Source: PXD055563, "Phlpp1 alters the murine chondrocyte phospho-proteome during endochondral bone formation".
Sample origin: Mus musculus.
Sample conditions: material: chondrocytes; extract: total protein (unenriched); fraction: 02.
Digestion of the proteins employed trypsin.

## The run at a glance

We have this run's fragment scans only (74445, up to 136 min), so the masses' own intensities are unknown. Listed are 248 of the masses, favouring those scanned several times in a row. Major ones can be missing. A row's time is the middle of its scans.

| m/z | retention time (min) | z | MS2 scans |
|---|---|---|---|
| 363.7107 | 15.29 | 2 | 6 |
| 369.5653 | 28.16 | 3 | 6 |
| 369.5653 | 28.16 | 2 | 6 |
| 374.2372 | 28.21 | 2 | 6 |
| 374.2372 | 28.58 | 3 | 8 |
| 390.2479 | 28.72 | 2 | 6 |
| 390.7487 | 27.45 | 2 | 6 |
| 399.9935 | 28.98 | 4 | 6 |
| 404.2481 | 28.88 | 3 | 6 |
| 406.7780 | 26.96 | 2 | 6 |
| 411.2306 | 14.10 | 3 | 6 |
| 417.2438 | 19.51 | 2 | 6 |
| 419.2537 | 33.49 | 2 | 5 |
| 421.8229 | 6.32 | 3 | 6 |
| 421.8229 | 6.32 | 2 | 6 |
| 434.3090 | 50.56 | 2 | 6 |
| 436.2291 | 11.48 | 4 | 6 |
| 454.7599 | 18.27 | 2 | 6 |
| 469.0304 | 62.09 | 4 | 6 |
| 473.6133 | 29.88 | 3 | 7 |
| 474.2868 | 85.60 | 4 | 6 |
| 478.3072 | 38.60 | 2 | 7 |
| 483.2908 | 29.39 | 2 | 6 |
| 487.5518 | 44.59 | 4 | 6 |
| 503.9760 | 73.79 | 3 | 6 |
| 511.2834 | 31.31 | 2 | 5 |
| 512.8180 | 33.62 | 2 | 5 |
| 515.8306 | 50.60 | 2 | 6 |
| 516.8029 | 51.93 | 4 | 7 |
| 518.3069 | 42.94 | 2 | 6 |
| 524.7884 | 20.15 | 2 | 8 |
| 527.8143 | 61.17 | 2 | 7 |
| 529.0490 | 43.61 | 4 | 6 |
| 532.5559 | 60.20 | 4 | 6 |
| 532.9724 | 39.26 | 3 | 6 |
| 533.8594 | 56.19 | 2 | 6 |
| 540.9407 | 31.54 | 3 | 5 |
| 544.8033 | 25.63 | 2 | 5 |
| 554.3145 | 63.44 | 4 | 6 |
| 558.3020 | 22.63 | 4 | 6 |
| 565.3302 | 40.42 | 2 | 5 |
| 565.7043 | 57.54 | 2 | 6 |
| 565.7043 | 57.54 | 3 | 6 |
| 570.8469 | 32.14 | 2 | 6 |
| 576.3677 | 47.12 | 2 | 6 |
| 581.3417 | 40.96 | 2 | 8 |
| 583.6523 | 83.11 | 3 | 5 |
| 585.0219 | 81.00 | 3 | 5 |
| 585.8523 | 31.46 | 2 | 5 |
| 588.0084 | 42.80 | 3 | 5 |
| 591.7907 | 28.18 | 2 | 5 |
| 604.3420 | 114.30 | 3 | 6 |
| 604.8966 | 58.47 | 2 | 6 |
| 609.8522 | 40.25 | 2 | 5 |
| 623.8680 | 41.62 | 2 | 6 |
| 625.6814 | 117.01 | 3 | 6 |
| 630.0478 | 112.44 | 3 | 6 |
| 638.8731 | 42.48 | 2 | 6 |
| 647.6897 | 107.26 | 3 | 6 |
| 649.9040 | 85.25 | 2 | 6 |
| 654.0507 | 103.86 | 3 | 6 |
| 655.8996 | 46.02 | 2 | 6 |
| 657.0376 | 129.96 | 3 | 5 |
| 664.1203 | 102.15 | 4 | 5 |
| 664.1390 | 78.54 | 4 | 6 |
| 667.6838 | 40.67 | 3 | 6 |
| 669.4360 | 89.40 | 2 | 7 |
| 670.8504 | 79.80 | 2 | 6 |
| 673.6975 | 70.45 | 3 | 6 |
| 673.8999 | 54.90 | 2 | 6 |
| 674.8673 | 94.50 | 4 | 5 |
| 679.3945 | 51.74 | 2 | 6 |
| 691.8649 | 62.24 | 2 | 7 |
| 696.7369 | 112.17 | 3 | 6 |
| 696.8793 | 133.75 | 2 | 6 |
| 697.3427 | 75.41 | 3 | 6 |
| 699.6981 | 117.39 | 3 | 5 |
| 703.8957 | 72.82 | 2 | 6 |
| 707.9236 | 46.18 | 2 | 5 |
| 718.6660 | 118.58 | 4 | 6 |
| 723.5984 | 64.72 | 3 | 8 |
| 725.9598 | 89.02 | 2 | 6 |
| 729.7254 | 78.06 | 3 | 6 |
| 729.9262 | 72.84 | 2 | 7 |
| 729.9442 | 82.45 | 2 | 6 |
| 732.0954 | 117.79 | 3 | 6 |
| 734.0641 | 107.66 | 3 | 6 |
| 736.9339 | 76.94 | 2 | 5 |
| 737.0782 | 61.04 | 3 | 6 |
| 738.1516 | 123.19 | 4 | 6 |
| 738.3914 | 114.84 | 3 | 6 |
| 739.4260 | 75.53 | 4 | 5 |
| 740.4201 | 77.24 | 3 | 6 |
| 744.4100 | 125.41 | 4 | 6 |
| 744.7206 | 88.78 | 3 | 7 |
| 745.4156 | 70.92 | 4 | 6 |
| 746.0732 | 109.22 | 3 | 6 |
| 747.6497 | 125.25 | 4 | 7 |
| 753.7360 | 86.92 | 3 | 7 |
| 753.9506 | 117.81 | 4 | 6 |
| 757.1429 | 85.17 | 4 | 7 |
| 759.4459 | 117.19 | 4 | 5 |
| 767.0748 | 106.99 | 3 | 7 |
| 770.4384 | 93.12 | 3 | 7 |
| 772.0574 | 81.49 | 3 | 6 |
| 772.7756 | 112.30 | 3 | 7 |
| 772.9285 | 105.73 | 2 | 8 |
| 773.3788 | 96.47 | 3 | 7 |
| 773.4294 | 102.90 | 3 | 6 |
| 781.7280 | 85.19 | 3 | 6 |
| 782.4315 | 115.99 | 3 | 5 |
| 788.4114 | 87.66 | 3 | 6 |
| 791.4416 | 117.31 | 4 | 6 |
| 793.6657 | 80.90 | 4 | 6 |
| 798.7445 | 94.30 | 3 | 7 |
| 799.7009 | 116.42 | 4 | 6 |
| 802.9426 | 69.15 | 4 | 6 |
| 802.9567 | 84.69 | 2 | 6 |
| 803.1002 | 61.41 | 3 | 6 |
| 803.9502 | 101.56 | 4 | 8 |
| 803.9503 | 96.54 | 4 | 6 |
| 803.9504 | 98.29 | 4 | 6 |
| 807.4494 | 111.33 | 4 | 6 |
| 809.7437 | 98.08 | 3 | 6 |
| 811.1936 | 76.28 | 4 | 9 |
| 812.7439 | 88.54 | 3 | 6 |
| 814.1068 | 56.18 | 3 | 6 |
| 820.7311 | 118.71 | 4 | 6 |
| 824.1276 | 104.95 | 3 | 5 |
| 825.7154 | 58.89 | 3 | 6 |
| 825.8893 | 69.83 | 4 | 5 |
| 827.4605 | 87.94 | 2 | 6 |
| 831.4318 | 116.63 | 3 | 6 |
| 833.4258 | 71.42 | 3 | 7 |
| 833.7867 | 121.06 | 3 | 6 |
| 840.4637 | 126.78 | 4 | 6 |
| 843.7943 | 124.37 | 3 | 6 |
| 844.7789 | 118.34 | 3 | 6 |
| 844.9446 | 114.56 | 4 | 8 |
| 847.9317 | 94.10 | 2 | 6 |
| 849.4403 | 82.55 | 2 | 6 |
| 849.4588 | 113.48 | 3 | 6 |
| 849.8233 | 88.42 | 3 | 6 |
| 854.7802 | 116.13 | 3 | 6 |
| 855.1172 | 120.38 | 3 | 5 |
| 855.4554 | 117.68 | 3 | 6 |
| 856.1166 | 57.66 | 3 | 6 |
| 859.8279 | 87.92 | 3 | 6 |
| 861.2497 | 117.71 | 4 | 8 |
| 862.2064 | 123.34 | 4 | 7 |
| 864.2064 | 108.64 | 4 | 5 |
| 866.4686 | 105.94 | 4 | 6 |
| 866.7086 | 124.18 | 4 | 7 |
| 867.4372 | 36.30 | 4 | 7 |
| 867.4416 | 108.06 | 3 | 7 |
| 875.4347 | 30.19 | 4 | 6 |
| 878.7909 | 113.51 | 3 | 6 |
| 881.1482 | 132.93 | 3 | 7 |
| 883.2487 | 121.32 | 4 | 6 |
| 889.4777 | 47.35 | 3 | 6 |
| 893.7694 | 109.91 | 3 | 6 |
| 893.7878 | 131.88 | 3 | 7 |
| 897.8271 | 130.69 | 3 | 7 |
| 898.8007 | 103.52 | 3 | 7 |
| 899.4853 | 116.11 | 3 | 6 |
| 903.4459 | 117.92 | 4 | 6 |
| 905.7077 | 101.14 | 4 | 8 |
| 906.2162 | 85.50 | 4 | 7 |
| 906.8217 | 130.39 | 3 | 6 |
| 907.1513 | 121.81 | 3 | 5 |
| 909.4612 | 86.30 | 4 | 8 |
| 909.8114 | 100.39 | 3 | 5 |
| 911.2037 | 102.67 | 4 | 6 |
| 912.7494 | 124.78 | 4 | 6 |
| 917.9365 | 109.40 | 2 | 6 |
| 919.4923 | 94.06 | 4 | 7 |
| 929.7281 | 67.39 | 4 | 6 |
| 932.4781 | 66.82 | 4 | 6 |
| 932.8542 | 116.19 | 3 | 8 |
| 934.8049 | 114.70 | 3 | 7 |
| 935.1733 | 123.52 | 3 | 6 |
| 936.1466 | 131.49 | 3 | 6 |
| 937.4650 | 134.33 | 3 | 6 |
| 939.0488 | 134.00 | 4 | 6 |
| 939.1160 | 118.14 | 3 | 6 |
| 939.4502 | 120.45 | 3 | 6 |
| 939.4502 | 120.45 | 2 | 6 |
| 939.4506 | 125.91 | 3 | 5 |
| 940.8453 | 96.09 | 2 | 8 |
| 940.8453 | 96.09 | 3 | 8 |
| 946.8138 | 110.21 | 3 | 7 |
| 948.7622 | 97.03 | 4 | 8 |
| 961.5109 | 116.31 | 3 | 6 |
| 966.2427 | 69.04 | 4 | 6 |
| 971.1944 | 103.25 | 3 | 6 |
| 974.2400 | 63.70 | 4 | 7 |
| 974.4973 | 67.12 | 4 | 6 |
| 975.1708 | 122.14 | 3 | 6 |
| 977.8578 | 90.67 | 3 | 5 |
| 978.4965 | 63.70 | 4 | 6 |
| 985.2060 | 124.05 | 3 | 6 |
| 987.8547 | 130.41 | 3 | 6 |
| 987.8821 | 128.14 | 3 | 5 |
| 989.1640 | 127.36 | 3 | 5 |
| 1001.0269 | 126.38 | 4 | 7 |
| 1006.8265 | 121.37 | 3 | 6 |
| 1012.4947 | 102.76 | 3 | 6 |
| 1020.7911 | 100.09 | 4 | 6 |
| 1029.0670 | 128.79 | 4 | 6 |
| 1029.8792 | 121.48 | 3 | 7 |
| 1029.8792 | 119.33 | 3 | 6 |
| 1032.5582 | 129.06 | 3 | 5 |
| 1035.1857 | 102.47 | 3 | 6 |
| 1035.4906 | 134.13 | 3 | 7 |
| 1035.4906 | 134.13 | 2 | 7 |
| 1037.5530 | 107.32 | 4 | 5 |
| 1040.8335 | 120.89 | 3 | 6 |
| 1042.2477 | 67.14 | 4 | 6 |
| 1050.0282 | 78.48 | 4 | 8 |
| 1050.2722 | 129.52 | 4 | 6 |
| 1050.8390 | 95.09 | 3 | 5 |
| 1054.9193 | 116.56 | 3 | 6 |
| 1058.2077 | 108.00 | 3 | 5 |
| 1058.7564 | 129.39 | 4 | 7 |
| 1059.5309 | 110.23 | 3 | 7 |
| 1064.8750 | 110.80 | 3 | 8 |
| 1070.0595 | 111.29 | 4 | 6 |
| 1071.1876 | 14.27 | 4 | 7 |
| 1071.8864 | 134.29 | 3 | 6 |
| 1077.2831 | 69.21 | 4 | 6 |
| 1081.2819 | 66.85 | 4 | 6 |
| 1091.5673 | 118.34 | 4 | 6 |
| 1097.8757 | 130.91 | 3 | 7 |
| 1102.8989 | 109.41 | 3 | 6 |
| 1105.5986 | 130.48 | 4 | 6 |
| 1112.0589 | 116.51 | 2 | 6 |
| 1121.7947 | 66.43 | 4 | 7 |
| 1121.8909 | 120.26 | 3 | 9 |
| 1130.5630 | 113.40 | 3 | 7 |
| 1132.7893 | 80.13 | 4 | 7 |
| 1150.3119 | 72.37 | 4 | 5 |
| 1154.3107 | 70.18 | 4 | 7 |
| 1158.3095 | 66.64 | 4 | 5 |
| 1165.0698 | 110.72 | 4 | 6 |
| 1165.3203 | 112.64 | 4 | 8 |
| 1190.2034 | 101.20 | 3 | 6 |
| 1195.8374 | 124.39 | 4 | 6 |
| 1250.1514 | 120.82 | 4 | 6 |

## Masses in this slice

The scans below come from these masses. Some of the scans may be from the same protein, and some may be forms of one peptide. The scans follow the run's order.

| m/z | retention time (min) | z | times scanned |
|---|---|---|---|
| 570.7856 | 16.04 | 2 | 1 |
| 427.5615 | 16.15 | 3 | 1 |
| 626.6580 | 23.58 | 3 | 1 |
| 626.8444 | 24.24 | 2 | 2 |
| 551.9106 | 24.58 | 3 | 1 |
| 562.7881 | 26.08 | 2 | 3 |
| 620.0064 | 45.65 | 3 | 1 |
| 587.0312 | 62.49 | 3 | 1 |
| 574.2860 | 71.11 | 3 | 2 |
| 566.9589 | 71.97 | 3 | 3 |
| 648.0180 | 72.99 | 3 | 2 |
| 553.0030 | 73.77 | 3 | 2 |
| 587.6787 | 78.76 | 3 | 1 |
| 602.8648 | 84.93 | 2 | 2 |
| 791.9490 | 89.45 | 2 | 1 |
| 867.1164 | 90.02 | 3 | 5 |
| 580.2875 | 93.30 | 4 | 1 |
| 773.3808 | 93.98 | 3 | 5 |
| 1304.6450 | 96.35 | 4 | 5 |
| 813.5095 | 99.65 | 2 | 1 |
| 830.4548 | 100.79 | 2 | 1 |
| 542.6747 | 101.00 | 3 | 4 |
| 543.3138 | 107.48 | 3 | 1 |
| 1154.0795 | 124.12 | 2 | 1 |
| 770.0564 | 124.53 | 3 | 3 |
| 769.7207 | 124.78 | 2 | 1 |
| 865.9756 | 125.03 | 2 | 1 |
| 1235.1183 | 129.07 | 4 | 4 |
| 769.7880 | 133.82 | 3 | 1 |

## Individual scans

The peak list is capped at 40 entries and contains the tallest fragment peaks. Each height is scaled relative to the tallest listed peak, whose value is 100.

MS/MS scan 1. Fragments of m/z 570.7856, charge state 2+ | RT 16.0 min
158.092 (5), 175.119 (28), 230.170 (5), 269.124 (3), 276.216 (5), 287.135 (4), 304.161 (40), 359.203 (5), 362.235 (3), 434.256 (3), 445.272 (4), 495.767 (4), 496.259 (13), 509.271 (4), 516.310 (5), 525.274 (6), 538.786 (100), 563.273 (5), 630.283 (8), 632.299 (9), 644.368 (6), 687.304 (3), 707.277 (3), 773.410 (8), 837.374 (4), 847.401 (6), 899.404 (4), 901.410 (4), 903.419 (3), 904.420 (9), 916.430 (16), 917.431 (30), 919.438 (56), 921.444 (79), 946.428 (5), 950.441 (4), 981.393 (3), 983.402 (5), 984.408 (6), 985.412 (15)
Fragment assignments:
y1-NH3 158.092
y1 175.119
y2-NH3 287.135
y2 304.161
b1 362.235
b2-CH4SO 445.272
b2 509.271
b3-CH4SO 516.310
parent-CH4SO^2+ 538.786
y5 632.299
b4-CH4SO 644.368
b5-CH4SO 773.410
Candidate: (tmtpro)-GM(ox)AQEER (very high, 98%)
Protein: ATP-dependent RNA helicase DDX39A (Ddx39a, Q8VDW0)

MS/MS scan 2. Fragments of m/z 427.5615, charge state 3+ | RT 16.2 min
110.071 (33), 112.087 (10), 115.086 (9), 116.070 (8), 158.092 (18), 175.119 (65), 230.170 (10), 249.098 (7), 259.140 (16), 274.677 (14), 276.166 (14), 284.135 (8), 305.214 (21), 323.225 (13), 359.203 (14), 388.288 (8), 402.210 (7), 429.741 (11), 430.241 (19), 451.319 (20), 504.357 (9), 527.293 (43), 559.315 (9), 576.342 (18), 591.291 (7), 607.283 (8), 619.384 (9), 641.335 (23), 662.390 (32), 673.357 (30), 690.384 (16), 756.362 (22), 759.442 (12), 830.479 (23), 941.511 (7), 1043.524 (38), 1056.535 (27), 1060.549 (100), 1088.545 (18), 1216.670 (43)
Fragment assignments:
R-NH3 immonium 112.087
y1-NH3 158.092
y1 175.119
y2-NH3 259.140
y2 276.166
whole tag 305.214
y3-CH4SO 359.203
b5^2+ 429.741
y4-CH4SO 430.241
y5-CH4SO 527.293
b2-NH3 559.315
b2 576.342
y5 591.291
y6-CH4SO 641.335
a3 662.390
b3-NH3 673.357
b3 690.384
y7-CH4SO 756.362
b6-CH4SO 941.511
b7-H2O 1088.545
Candidate: (tmtpro)-RDNPAM(ox)TR (very high, 99%)
Protein: Histidine--tRNA ligase, cytoplasmic (Hars1, Q61035)

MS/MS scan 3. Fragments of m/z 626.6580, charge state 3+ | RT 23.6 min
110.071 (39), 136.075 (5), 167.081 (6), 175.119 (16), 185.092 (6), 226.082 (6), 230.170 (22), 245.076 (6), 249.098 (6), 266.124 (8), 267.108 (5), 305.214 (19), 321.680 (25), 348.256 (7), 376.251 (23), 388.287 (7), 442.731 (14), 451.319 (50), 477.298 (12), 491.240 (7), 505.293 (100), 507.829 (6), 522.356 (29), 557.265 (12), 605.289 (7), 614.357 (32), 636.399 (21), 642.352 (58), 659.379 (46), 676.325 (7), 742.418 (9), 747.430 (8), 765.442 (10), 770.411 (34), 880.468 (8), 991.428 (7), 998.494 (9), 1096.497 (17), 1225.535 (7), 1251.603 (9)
Fragment assignments:
H immonium 110.071
int DE 245.076
int EH-H2O 249.098
int HQ 266.124
int EH 267.108
whole tag 305.214
b3^2+ 321.680
a1 348.256
b1 376.251
b5^2+ 442.731
y1 451.319
a2 477.298
b6-NH3^2+ 491.240
b2 505.293
y2 522.356
b7^2+ 557.265
a3 614.357
y3 636.399
b3 642.352
a4 742.418
y4-H2O 747.430
y4 765.442
b4 770.411
y5 880.468
b6 998.494
b7-NH3 1096.497
b8-NH3 1225.535
Candidate: (tmtpro)-AEHQNNDENAK(tmtpro) (very high, 99%)
Protein: Rearranged L-myc fusion sequence (Rlf, A2A7F4)

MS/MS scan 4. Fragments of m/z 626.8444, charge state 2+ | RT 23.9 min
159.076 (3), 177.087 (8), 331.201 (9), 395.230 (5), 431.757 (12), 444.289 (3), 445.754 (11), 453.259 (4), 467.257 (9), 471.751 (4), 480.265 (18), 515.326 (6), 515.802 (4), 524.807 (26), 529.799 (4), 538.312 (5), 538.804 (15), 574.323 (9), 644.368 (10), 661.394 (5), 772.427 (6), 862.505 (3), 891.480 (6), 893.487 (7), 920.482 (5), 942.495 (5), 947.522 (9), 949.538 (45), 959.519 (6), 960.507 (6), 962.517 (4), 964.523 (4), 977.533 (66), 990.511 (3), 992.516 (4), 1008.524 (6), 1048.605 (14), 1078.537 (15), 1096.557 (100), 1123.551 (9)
Fragment assignments:
y2-H2O 159.076
y2 177.087
b4^2+ 395.230
b5^2+ 445.754
b6-H2O^2+ 480.265
b2-NH3 515.326
b7-H2O^2+ 529.799
b7^2+ 538.804
b8^2+ 574.323
b3-NH3 644.368
b3 661.394
b4-NH3 772.427
a6 949.538
b6-H2O 959.519
b6-NH3 960.507
b6 977.533
Candidate: (tmtpro)-RAEQTSVAS (very high, 99%)
Protein: Large ribosomal subunit protein mL44 (Mrpl44, Q9CY73)

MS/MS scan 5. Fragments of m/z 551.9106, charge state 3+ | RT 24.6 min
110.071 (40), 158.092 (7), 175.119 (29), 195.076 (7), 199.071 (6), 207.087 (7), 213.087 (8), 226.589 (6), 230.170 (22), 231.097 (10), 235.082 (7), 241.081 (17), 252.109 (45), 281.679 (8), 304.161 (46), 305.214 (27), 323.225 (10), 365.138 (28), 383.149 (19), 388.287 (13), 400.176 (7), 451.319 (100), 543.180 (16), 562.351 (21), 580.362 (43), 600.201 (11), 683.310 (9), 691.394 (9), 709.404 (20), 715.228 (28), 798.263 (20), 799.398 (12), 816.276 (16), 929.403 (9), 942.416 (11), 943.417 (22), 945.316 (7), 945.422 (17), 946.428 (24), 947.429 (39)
Fragment assignments:
H immonium 110.071
int TE-H2O 213.087
int TE 231.097
b2-NH3 235.082
b2 252.109
y2-H2O^2+ 281.679
whole tag 305.214
b3-H2O 365.138
b3 383.149
y1 451.319
b4 543.180
y2-H2O 562.351
y2 580.362
b5 600.201
y3-H2O 691.394
y3 709.404
b6 715.228
b7-H2O 798.263
b7 816.276
b8 945.316
Candidate: HNMC(cam)GDTEEEK(tmtpro) (very high, 99%)
Protein: Glutathione S-transferase Mu 5 (Gstm5, P48774)

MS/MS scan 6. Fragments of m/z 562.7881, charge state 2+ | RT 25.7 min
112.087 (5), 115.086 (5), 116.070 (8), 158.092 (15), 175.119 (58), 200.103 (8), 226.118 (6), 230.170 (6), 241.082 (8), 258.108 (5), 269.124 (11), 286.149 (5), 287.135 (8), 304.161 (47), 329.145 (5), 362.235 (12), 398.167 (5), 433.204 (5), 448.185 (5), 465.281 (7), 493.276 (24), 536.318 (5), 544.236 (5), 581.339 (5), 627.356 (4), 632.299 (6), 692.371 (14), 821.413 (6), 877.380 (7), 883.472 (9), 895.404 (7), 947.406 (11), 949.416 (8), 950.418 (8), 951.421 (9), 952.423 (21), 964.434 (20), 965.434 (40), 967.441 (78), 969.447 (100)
Compared with scan 1, the neutral mass is about 16.00 Da lighter. Shared peaks include scan 1's b1, y1, y2 and y5. Moved by the same mass: scan 1's b2 to 493.276.
Fragment assignments:
R-NH3 immonium 112.087
y1-NH3 158.092
y1 175.119
y2-H2O 286.149
y2-NH3 287.135
y2 304.161
int AQE 329.145
b1 362.235
y3 433.204
a2 465.281
b2 493.276
a3 536.318
y4-NH3 544.236
y5 632.299
b4 692.371
b5 821.413
Candidate: (tmtpro)-GMAQEER (very high, 99%)
Protein: ATP-dependent RNA helicase DDX39A (Ddx39a, Q8VDW0)

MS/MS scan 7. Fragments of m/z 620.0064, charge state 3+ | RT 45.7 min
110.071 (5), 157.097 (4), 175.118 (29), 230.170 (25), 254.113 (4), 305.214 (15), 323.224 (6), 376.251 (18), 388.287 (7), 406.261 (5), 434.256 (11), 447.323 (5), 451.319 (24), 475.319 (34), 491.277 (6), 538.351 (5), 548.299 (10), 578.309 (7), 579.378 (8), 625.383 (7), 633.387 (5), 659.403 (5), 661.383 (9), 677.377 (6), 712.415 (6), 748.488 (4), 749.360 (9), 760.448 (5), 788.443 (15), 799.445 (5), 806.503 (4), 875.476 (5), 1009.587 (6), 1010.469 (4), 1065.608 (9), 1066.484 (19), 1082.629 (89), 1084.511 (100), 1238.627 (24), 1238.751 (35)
Fragment assignments:
whole tag 305.214
b1 376.251
a2 447.323
y1 451.319
b2 475.319
y2 538.351
y3 625.383
b4 659.403
y4 712.415
a5 760.448
b5 788.443
y5 799.445
b6 875.476
Candidate: (tmtpro)-AVPSESPSSSSSK(tmtpro) (very high, 99%)
Protein: General transcription factor IIE subunit 2 (Gtf2e2, Q9D902)

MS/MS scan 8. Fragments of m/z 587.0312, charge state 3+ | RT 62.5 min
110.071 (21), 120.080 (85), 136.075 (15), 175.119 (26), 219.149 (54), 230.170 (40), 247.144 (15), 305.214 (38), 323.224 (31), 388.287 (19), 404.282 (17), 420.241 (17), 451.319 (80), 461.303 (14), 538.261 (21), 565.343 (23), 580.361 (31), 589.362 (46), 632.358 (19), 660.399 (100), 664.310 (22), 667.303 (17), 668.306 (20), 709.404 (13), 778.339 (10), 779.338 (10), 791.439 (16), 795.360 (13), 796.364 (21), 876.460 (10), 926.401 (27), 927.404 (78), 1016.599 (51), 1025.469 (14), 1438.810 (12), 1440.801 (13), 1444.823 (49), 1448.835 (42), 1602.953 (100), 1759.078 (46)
Fragment assignments:
whole tag 305.214
b1 420.241
y1 451.319
b3 664.310
b5 876.460
parent 1759.078
Candidate: (tmtpro)-DEDVLK(tmtpro)K(tmtpro) (low, 60%)
Protein: ATP-dependent RNA helicase DDX39A (Ddx39a, Q8VDW0), if the peptide is right

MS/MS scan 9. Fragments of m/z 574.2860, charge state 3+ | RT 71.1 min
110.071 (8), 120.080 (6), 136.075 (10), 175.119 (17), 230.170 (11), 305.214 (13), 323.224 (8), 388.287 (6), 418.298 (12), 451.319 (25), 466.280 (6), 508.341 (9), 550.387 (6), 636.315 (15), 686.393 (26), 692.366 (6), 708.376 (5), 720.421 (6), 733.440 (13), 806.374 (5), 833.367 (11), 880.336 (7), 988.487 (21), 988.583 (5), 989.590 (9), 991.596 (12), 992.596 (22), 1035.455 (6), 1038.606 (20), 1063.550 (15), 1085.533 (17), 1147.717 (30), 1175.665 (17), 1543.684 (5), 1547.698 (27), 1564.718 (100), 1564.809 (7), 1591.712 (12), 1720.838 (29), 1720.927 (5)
Fragment assignments:
Y immonium 136.075
y1 175.119
whole tag 305.214
b3 636.315
y6 686.393
y7-NH3 806.374
b6 1035.455
y9 1085.533
parent 1720.838
Candidate: (tmtpro)-SEDYVDIVQGNR with a sodium ion in place of a proton (+21.982 Da); the site is not settled (low, 40%)
Protein: Procollagen-lysine,2-oxoglutarate 5-dioxygenase 2 (Plod2, Q9R0B9), if the peptide is right

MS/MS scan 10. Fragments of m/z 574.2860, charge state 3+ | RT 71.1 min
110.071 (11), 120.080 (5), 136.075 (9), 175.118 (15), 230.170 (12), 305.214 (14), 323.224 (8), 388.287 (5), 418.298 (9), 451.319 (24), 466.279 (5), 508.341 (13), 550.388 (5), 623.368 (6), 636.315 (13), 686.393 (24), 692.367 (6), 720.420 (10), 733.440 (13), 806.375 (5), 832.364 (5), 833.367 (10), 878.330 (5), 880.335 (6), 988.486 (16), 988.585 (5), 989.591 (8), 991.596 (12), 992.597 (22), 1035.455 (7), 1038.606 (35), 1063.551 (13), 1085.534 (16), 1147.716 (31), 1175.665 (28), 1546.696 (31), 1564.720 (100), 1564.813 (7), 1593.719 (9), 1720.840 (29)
Fragment assignments:
Y immonium 136.075
y1 175.118
whole tag 305.214
b3 636.315
y6 686.393
y7-NH3 806.375
b6 1035.455
y9 1085.534
parent 1720.840
Candidate: (tmtpro)-SEDYVDIVQGNR with a sodium ion in place of a proton (+21.982 Da) (unlocalised) (low, 40%)
Protein: Procollagen-lysine,2-oxoglutarate 5-dioxygenase 2 (Plod2, Q9R0B9), if the peptide is right

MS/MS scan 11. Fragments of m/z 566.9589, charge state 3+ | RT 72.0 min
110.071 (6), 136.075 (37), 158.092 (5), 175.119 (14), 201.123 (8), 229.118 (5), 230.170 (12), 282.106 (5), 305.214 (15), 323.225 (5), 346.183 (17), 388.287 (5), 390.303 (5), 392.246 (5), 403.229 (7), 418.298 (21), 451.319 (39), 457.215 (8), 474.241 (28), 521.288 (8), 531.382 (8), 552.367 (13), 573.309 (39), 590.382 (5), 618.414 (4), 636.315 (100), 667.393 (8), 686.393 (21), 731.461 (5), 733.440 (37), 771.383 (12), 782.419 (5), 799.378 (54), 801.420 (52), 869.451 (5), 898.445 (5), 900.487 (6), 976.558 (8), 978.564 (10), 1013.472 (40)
Fragment assignments:
Y immonium 136.075
y1-NH3 158.092
y1 175.119
int DI-CO 201.123
int DI 229.118
whole tag 305.214
y3 346.183
b1 392.246
y4-NH3 457.215
y4 474.241
b2 521.288
y5 573.309
b3 636.315
y6 686.393
a4 771.383
b4 799.378
y7 801.420
b5 898.445
y8 900.487
b6 1013.472
Candidate: (tmtpro)-SEDYVDIVQGNR (very high, 99%)
Protein: Procollagen-lysine,2-oxoglutarate 5-dioxygenase 2 (Plod2, Q9R0B9)

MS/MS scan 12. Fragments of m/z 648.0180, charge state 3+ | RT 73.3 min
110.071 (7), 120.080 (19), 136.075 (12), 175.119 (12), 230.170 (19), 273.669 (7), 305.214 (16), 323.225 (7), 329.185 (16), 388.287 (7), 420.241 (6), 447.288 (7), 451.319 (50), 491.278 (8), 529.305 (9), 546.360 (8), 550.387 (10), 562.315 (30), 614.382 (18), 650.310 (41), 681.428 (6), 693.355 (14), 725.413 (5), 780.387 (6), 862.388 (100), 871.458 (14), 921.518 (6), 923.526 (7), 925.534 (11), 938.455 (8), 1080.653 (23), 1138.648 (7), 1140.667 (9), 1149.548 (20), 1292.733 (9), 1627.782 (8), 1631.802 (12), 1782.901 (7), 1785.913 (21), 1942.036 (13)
Fragment assignments:
y1 175.119
whole tag 305.214
b1 420.241
y5 650.310
y7 862.388
b4 1080.653
b6 1292.733
parent 1942.036
Candidate: (tmtpro)-DK(tmtpro)LDPDMALC(cam)R (high, 90%)
Protein: Procollagen-lysine,2-oxoglutarate 5-dioxygenase 2 (Plod2, Q9R0B9)

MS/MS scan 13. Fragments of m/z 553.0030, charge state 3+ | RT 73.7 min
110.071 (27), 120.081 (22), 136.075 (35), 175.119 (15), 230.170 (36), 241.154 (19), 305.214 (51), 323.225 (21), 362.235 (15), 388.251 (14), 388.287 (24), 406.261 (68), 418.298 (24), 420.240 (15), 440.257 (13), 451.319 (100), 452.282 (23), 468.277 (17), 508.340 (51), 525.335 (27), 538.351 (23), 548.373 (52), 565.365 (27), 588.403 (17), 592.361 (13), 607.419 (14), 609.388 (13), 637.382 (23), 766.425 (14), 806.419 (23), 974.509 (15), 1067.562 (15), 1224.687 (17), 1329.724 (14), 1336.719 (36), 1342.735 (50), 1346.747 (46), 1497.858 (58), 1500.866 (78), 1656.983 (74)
Fragment assignments:
F immonium 120.081
whole tag 305.214
y1 451.319
b1 452.282
b2 565.365
y2 607.419
parent 1656.983
Candidate: (tmtpro)-FLIEQN(deam)RK(tmtpro) (high, 95%)
Protein: Procollagen-lysine,2-oxoglutarate 5-dioxygenase 2 (Plod2, Q9R0B9)

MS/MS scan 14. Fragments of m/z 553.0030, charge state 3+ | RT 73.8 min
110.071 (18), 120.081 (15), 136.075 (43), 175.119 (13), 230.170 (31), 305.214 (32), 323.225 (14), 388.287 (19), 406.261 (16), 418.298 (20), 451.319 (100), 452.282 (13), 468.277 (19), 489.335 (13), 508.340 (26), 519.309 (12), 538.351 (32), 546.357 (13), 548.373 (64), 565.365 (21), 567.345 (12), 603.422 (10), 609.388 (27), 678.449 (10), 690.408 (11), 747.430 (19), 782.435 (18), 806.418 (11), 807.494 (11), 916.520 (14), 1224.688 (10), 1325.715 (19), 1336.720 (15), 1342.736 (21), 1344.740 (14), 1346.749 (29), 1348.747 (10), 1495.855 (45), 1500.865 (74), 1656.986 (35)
The same precursor as scan 13 and at about the same time. Shared peaks include scan 13's b1, b2 and y1.
Fragment assignments:
F immonium 120.081
whole tag 305.214
y1 451.319
b1 452.282
b2 565.365
b3 678.449
b4 807.494
parent 1656.986
Candidate: (tmtpro)-FLIEQN(deam)RK(tmtpro) (high, 85%) or (tmtpro)-FLIEQ(deam)NRK(tmtpro) (very low, 10%)
Protein: Procollagen-lysine,2-oxoglutarate 5-dioxygenase 2 (Plod2, Q9R0B9)

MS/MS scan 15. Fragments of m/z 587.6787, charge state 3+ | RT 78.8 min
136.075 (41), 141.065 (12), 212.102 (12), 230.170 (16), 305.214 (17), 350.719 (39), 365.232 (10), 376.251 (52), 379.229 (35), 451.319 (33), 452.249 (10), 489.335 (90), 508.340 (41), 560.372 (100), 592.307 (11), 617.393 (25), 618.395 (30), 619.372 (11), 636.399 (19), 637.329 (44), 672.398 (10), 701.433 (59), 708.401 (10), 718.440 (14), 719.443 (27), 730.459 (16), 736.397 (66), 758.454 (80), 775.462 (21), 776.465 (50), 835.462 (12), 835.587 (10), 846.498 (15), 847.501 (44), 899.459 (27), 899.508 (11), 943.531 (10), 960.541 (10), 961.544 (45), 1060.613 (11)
Fragment assignments:
Y immonium 136.075
whole tag 305.214
y1 451.319
b1 452.249
y2 508.340
y3-NH3 619.372
y3 636.399
b3 637.329
b4-CH4SO 672.398
a4 708.401
b4 736.397
b5-CH4SO 835.462
b5 899.459
Candidate: (tmtpro)-M(ox)ANVYLIQGK(tmtpro) (very high, 99%)
Protein: Procollagen-lysine,2-oxoglutarate 5-dioxygenase 2 (Plod2, Q9R0B9)

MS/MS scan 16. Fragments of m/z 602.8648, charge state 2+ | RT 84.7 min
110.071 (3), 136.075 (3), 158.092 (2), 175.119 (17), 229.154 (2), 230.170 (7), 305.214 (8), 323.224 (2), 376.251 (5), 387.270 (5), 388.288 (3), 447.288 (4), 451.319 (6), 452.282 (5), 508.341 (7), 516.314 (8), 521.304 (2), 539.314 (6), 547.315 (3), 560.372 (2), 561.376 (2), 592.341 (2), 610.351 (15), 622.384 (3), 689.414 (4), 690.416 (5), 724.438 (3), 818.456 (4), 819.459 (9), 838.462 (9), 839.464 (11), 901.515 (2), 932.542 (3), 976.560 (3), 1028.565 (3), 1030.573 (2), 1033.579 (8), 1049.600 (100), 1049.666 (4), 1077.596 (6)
Fragment assignments:
y1-NH3 158.092
y1 175.119
whole tag 305.214
b1 376.251
y3 387.270
b2 447.288
y4 516.314
b3 560.372
b4 689.414
b5 818.456
Candidate: (tmtpro)-AALEELVR (very high, 99%)
Protein: Histidine--tRNA ligase, cytoplasmic (Hars1, Q61035)

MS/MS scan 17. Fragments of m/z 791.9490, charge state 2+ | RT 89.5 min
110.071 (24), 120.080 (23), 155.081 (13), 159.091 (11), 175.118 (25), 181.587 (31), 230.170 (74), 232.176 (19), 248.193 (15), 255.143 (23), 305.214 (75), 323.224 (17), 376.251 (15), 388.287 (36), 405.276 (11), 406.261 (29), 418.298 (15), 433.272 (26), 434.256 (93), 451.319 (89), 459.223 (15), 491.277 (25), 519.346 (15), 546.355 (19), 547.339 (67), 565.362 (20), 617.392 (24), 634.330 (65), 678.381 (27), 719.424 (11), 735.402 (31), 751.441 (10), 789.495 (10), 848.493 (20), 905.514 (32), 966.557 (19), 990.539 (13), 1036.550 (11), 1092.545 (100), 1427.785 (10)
Fragment assignments:
W immonium 159.091
whole tag 305.214
a1 406.261
b1 434.256
y1 451.319
a2 519.346
b2 547.339
y2 565.362
b3 678.381
b4 735.402
y3 751.441
y4 848.493
y5 905.514
y6 1036.550
Candidate: (tmtpro)-ELMGPWNK(tmtpro) (very high, 99%)
Protein: Plasminogen activator inhibitor 1 (Serpine1, P22777)

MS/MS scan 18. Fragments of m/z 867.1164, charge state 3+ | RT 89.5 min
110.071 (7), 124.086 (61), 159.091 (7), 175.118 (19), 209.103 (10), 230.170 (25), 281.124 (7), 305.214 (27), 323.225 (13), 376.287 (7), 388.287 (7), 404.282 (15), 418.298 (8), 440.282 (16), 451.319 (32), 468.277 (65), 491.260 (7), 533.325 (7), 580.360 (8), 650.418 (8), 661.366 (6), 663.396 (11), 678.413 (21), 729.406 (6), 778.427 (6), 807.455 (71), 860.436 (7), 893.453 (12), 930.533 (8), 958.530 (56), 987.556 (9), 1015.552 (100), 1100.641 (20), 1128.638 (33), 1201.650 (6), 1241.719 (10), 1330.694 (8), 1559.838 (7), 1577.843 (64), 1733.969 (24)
Fragment assignments: none made
Candidate: no confident match

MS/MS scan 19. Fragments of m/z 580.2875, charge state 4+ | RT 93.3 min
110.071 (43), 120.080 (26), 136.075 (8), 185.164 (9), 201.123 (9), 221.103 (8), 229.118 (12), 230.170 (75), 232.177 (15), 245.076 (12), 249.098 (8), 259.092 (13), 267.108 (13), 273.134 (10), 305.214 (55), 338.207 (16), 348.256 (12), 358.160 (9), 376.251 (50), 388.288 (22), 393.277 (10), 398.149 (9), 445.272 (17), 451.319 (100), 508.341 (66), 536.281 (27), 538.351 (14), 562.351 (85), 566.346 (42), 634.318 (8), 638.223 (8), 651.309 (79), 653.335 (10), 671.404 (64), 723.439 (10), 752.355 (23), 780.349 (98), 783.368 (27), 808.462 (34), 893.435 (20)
Fragment assignments:
H immonium 110.071
Y immonium 136.075
int VE-CO 201.123
int VE 229.118
int DE 245.076
int EH-H2O 249.098
int EE 259.092
int EH 267.108
whole tag 305.214
a1 348.256
int DEL 358.160
b1 376.251
int MEH 398.149
y1 451.319
y2 508.341
b2 536.281
b3 651.309
y3 671.404
a4 752.355
b4 780.349
y4 808.462
b5 893.435
Candidate: (tmtpro)-AC(cam)DELVEEMEHYGK(tmtpro) (very high, 99%)
Protein: Procollagen-lysine,2-oxoglutarate 5-dioxygenase 2 (Plod2, Q9R0B9)

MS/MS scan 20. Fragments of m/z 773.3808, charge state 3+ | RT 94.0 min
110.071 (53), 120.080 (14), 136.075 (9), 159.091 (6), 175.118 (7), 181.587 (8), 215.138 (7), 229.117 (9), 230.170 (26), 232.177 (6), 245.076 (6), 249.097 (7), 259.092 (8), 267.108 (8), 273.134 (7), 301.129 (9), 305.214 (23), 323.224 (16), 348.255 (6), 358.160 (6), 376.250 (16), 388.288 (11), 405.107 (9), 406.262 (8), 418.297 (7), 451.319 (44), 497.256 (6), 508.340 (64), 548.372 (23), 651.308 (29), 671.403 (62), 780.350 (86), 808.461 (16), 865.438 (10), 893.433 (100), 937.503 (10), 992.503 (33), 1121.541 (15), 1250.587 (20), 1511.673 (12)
The same neutral mass as scan 19, at another charge. Recurring here: that scan's b1, b3, b4, b5, y1, y2, y3 and y4.
Fragment assignments:
H immonium 110.071
Y immonium 136.075
int VE 229.117
int DE 245.076
int EH-H2O 249.097
int EE 259.092
int EH 267.108
int HY-CO 273.134
int HY 301.129
whole tag 305.214
a1 348.255
int DEL 358.160
b1 376.250
int C(cam)DE 405.107
y1 451.319
y2 508.340
b3 651.308
y3 671.403
b4 780.350
y4 808.461
a5 865.438
b5 893.433
y5 937.503
b6 992.503
b7 1121.541
b8 1250.587
Candidate: (tmtpro)-AC(cam)DELVEEMEHYGK(tmtpro) (very high, 99%)
Protein: Procollagen-lysine,2-oxoglutarate 5-dioxygenase 2 (Plod2, Q9R0B9)

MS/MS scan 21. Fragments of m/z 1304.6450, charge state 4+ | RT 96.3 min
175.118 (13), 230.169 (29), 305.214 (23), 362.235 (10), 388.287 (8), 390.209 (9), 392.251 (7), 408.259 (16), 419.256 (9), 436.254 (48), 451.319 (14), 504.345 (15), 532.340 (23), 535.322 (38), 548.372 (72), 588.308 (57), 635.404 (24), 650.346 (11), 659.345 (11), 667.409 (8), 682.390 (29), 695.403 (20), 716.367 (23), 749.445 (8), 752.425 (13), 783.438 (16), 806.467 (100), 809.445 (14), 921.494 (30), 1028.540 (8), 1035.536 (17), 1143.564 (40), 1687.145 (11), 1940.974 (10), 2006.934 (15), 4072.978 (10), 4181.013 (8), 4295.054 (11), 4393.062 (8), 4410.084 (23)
Fragment assignments: none made
Candidate: no peptide assigned

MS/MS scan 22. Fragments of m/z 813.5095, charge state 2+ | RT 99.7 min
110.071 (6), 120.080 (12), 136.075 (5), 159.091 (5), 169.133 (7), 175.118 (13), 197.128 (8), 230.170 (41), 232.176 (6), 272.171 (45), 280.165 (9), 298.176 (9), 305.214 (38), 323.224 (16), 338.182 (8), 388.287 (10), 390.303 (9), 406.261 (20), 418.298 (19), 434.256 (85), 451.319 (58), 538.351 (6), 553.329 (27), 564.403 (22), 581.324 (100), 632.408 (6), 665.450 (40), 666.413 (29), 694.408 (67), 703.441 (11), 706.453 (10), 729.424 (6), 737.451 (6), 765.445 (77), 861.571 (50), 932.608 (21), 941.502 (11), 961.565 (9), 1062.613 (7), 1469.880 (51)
Fragment assignments:
F immonium 120.080
int PV-CO 169.133
int PV 197.128
int PVT-H2O 280.165
int PVT 298.176
whole tag 305.214
a1 406.261
b1 434.256
y1 451.319
a2 553.329
y2 564.403
b2 581.324
y3 665.450
a3 666.413
b3 694.408
a4 737.451
b4 765.445
y5 861.571
y6 932.608
b6 961.565
b7 1062.613
Candidate: (tmtpro)-EFIAPVTLK(tmtpro) (very high, 99%)
Protein: Procollagen-lysine,2-oxoglutarate 5-dioxygenase 2 (Plod2, Q9R0B9)

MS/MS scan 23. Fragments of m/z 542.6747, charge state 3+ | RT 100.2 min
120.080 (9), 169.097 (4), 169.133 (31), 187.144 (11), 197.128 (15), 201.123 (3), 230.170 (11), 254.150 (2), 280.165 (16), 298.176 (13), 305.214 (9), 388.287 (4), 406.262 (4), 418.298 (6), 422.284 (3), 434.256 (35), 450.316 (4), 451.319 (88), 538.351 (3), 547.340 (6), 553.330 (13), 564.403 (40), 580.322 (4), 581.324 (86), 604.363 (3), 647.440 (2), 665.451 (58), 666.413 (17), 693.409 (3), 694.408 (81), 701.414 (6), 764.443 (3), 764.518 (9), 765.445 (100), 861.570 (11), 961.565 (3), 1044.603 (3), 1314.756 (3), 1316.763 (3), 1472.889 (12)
The same neutral mass as scan 22, in a different charge state. The peaks in common include that scan's b2, b3, b4, b6, y1, y2, y3 and y5.
Fragment assignments:
F immonium 120.080
int AP 169.097
int PV-CO 169.133
int PV 197.128
int VT 201.123
int PVT-H2O 280.165
int PVT 298.176
whole tag 305.214
a1 406.262
y5-H2O^2+ 422.284
b1 434.256
y1 451.319
a2 553.330
y2 564.403
b2 581.324
y3-H2O 647.440
y3 665.451
a3 666.413
b3 694.408
y4 764.518
b4 765.445
y5 861.570
b6 961.565
b7-H2O 1044.603
Candidate: (tmtpro)-EFIAPVTLK(tmtpro) (very high, 99%)
Protein: Procollagen-lysine,2-oxoglutarate 5-dioxygenase 2 (Plod2, Q9R0B9)

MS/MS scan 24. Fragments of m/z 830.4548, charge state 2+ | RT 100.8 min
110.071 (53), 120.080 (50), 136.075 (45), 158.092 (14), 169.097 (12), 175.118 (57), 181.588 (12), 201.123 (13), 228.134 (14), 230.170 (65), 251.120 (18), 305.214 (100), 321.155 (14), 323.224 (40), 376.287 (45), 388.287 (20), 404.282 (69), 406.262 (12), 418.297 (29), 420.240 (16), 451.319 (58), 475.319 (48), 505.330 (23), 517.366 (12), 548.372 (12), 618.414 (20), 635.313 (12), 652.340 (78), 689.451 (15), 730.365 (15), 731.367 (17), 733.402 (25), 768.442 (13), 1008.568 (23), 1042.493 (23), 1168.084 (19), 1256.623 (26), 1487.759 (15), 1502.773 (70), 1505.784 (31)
Fragment assignments:
F immonium 120.080
Y immonium 136.075
y1-NH3 158.092
y1 175.118
int LN 228.134
whole tag 305.214
y2-NH3 321.155
a1 376.287
b1 404.282
b2 505.330
b3 618.414
y5-NH3 635.313
y5 652.340
b4 689.451
b7 1008.568
y9 1042.493
y11 1256.623
Candidate: (tmtpro)-VTIAGFDLNSYR (very high, 99%)
Protein: Protein-tyrosine sulfotransferase 1 (Tpst1, O70281)

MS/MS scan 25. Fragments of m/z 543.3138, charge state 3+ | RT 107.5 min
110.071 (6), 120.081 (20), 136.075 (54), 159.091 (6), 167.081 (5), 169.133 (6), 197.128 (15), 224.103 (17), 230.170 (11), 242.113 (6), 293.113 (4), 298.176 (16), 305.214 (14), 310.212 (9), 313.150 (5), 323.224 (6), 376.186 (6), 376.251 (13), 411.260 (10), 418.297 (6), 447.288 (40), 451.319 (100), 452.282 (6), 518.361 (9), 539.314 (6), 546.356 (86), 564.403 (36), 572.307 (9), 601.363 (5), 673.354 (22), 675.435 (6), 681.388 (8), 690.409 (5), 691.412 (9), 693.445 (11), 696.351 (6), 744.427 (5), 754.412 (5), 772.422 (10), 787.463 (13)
Fragment assignments:
F immonium 120.081
Y immonium 136.075
int PV-CO 169.133
int PV 197.128
int YE 293.113
b3 298.176
whole tag 305.214
int PVL 310.212
int LFD 376.186
b4 411.260
y1 451.319
y2 564.403
int PVLFD 572.307
b6 673.354
y3-H2O 675.435
y3 693.445
a7 744.427
b7-H2O 754.412
b7 772.422
Candidate: TPVLFDVYEIK(tmtpro) (very high, 99%)
Protein: Annexin A11 (Anxa11, P97384)

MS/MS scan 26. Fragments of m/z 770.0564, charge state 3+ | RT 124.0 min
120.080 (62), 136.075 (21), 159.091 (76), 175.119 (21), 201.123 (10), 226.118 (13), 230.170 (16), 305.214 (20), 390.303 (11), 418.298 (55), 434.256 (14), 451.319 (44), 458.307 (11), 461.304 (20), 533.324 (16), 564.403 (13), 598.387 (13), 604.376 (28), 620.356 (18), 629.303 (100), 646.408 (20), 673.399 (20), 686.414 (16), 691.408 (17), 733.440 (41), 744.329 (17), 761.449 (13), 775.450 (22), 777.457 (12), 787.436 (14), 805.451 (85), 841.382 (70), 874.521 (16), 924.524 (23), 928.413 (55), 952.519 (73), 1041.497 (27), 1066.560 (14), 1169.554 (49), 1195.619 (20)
Fragment assignments:
F immonium 120.080
Y immonium 136.075
W immonium 159.091
y1 175.119
int LS 201.123
whole tag 305.214
a1 390.303
b1 418.298
b2 604.376
y5 629.303
b3-H2O 673.399
b3 691.408
y6 744.329
a4 777.457
b4-H2O 787.436
b4 805.451
y7 841.382
a5 924.524
y8 928.413
b5 952.519
y9 1041.497
y11 1169.554
b7 1195.619
Candidate: (tmtpro)-LWSNFWGALSPDGYYAR picked at isotope +1 (very high, 99%)
Protein: Procollagen-lysine,2-oxoglutarate 5-dioxygenase 2 (Plod2, Q9R0B9)

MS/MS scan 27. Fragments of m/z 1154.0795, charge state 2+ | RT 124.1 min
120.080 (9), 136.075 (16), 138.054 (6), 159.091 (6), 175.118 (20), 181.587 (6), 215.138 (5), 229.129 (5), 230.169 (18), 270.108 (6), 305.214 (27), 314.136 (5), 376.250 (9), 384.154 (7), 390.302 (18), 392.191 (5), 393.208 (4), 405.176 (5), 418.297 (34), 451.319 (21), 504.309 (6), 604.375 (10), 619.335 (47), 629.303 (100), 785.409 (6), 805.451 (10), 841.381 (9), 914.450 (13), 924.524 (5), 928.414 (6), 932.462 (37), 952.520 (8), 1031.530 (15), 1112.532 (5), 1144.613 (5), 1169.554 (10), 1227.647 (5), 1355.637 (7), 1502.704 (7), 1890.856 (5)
Fragment assignments:
F immonium 120.080
Y immonium 136.075
W immonium 159.091
y1 175.118
y2-NH3 229.129
int PDG 270.108
whole tag 305.214
int GYY 384.154
a1 390.302
y3-NH3 392.191
b1 418.297
b2 604.375
y5 629.303
b4 805.451
y7 841.381
a5 924.524
y8 928.414
b5 952.520
y10 1112.532
y11 1169.554
y12 1355.637
y13 1502.704
Candidate: (tmtpro)-LWSNFWGALSPDGYYAR (very high, 99%)
Protein: Procollagen-lysine,2-oxoglutarate 5-dioxygenase 2 (Plod2, Q9R0B9)

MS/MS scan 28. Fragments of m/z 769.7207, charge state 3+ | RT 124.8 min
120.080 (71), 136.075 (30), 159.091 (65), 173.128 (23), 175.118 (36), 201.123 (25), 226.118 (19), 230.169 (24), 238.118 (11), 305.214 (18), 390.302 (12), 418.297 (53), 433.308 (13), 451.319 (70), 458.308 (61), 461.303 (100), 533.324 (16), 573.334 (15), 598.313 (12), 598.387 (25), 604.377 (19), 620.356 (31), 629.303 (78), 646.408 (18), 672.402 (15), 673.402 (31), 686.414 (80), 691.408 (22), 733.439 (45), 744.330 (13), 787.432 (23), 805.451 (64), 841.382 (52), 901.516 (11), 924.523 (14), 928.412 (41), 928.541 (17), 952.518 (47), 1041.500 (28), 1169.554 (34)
Same neutral mass as scan 27, in a different charge state. The peaks in common include that scan's b2, b4, b5, y1, y5, y7, y8 and y11.
Fragment assignments:
F immonium 120.080
Y immonium 136.075
W immonium 159.091
int LS-CO 173.128
y1 175.118
int LS 201.123
whole tag 305.214
a1 390.302
b1 418.297
b2 604.377
y5 629.303
b3-H2O 673.402
b3 691.408
y6 744.330
b4 805.451
y7 841.382
a5 924.523
y8 928.412
b5 952.518
y9 1041.500
y11 1169.554
Candidate: (tmtpro)-LWSNFWGALSPDGYYAR (very high, 99%)
Protein: Procollagen-lysine,2-oxoglutarate 5-dioxygenase 2 (Plod2, Q9R0B9)

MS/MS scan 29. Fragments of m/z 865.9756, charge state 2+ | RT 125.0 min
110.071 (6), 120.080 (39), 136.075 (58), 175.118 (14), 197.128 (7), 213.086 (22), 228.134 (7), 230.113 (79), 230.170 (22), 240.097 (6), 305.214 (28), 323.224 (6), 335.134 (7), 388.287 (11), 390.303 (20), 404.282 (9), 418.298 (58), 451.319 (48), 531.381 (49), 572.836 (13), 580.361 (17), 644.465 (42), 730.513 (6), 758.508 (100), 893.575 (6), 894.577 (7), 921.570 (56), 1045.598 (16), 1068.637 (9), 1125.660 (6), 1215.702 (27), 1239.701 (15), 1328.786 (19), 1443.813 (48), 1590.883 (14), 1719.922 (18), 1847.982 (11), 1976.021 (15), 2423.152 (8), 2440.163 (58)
Fragment assignments:
F immonium 120.080
Y immonium 136.075
int VP 197.128
y2-NH3 213.086
int LN 228.134
y2 230.113
whole tag 305.214
int GNY 335.134
a1 390.303
b1 418.298
b2 531.381
b3 644.465
a4 730.513
b4 758.508
a5 893.575
b5 921.570
b6 1068.637
b7 1125.660
b8 1239.701
Candidate: (tmtpro)-ILLNYFGNYVPN (very high, 99%)
Protein: Procollagen-lysine,2-oxoglutarate 5-dioxygenase 2 (Plod2, Q9R0B9)

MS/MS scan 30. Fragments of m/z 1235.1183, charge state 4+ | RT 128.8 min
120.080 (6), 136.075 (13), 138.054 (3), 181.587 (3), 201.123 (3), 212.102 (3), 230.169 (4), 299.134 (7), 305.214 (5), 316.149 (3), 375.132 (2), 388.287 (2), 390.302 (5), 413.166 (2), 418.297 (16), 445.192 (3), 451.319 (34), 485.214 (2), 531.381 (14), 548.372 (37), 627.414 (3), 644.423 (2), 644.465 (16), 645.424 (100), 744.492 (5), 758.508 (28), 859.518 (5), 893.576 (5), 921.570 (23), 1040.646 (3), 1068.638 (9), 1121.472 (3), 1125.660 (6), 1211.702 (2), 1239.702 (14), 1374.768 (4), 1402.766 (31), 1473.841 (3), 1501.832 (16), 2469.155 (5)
Compared with scan 29, this peptide measures about 3206.51 Da heavier. Shared peaks include that scan's b1, b2, b3, b4, b5, b6, b7 and b8.
Fragment assignments:
F immonium 120.080
Y immonium 136.075
int LS 201.123
int PN 212.102
int PNS 299.134
whole tag 305.214
int VDT 316.149
int C(cam)DV 375.132
a1 390.302
b1 418.297
int DTID 445.192
y1 451.319
int PNSW 485.214
b2 531.381
y2 548.372
y3-H2O 627.414
b3 644.465
y3 645.424
y4 744.492
b4 758.508
y5 859.518
a5 893.576
b5 921.570
a6 1040.646
b6 1068.638
b7 1125.660
a8 1211.702
b8 1239.702
y10 1374.768
b9 1402.766
a10 1473.841
b10 1501.832
Candidate: (tmtpro)-ILLNYFGNYVPNSWTQEN(deam)GC(cam)ALC(cam)DVDTIDLSTVDVPPK(tmtpro) (moderate, 70%) or (tmtpro)-ILLNYFGNYVPN(deam)SWTQENGC(cam)ALC(cam)DVDTIDLSTVDVPPK(tmtpro) (very low, 15%)
Protein: Procollagen-lysine,2-oxoglutarate 5-dioxygenase 2 (Plod2, Q9R0B9)

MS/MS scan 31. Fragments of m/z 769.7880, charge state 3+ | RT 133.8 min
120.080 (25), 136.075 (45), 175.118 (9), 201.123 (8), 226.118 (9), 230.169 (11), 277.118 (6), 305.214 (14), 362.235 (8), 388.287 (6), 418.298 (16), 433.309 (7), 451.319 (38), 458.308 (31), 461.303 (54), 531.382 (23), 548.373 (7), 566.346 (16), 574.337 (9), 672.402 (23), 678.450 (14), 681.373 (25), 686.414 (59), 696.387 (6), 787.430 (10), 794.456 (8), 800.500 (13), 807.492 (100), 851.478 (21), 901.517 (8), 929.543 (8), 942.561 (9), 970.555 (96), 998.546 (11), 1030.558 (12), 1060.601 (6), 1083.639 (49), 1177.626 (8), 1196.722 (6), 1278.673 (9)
Fragment assignments:
F immonium 120.080
Y immonium 136.075
int FE 277.118
whole tag 305.214
b1 418.298
y1-H2O 433.309
y1 451.319
b2 531.382
y2 566.346
b3 678.450
y3 681.373
y4 794.456
b4 807.492
y5 851.478
a5 942.561
b5 970.555
y6 998.546
b6 1083.639
b7 1196.722
Candidate: (tmtpro)-LLFEYLILFGIDDK(tmtpro) (very high, 99%)
Protein: Histidine--tRNA ligase, cytoplasmic (Hars1, Q61035)

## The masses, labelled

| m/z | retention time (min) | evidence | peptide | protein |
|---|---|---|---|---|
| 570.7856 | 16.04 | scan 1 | (tmtpro)-GM(ox)AQEER | Ddx39a |
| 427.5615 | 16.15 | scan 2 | (tmtpro)-RDNPAM(ox)TR | Hars1 |
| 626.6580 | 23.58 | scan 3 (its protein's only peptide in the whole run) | (tmtpro)-AEHQNNDENAK(tmtpro) | Rlf (rests on one peptide) |
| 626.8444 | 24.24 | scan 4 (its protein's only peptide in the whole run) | (tmtpro)-RAEQTSVAS | Mrpl44 (rests on one peptide) |
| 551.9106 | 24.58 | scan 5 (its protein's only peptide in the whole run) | HNMC(cam)GDTEEEK(tmtpro) | Gstm5 (rests on one peptide) |
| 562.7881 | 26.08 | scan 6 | (tmtpro)-GMAQEER | Ddx39a |
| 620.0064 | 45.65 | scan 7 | (tmtpro)-AVPSESPSSSSSK(tmtpro) | Gtf2e2 |
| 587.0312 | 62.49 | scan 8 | (tmtpro)-DEDVLK(tmtpro)K(tmtpro) (uncertain) | Ddx39a, if the peptide is right |
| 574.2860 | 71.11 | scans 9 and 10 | (tmtpro)-SEDYVDIVQGNR + a sodium ion in place of a proton (+21.982 Da) (site open) (only a guess) | Plod2, if the peptide is right |
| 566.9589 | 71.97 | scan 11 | (tmtpro)-SEDYVDIVQGNR | Plod2 |
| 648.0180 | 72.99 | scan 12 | (tmtpro)-DK(tmtpro)LDPDMALC(cam)R | Plod2 |
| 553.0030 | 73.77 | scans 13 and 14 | (tmtpro)-FLIEQN(deam)RK(tmtpro) | Plod2 |
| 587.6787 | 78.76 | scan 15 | (tmtpro)-M(ox)ANVYLIQGK(tmtpro) | Plod2 |
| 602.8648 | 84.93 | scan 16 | (tmtpro)-AALEELVR | Hars1 |
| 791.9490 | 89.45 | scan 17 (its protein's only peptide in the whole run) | (tmtpro)-ELMGPWNK(tmtpro) | Serpine1 (rests on one peptide) |
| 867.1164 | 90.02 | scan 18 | no label | - |
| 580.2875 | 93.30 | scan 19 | (tmtpro)-AC(cam)DELVEEMEHYGK(tmtpro) | Plod2 |
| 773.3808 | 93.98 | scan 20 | (tmtpro)-AC(cam)DELVEEMEHYGK(tmtpro) | Plod2 |
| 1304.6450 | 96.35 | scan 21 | no label | - |
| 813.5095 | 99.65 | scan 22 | (tmtpro)-EFIAPVTLK(tmtpro) | Plod2 |
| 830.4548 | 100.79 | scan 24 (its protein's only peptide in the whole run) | (tmtpro)-VTIAGFDLNSYR | Tpst1 (rests on one peptide) |
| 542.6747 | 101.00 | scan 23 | (tmtpro)-EFIAPVTLK(tmtpro) | Plod2 |
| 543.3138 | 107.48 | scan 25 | TPVLFDVYEIK(tmtpro) | Anxa11 |
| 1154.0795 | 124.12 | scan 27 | (tmtpro)-LWSNFWGALSPDGYYAR | Plod2 |
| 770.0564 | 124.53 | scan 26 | (tmtpro)-LWSNFWGALSPDGYYAR picked at isotope +1 | Plod2 |
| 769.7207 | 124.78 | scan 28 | (tmtpro)-LWSNFWGALSPDGYYAR | Plod2 |
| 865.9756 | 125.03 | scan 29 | (tmtpro)-ILLNYFGNYVPN | Plod2 |
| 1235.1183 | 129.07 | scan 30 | (tmtpro)-ILLNYFGNYVPNSWTQEN(deam)GC(cam)ALC(cam)DVDTIDLSTVDVPPK(tmtpro) (uncertain) | Plod2 |
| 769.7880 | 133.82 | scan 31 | (tmtpro)-LLFEYLILFGIDDK(tmtpro) | Hars1 |

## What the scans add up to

- Scans 2, 16 and 31: 3 peptides of Histidine--tRNA ligase, cytoplasmic (Hars1, Q61035). These scans cover residues 5-12, 158-165 and 304-317 of its 509 residues.
- Scans 11, 12, 13, 14, 15, 19, 20, 22, 23, 26, 27, 28, 29 and 30: 9 peptides of Procollagen-lysine,2-oxoglutarate 5-dioxygenase 2 (Plod2, Q9R0B9). These scans cover residues 260-297, 405-412, 424-452, 461-470, 485-495, 575-588 and 628-636 of its 737 residues. Scans 9 and 10 may belong here too.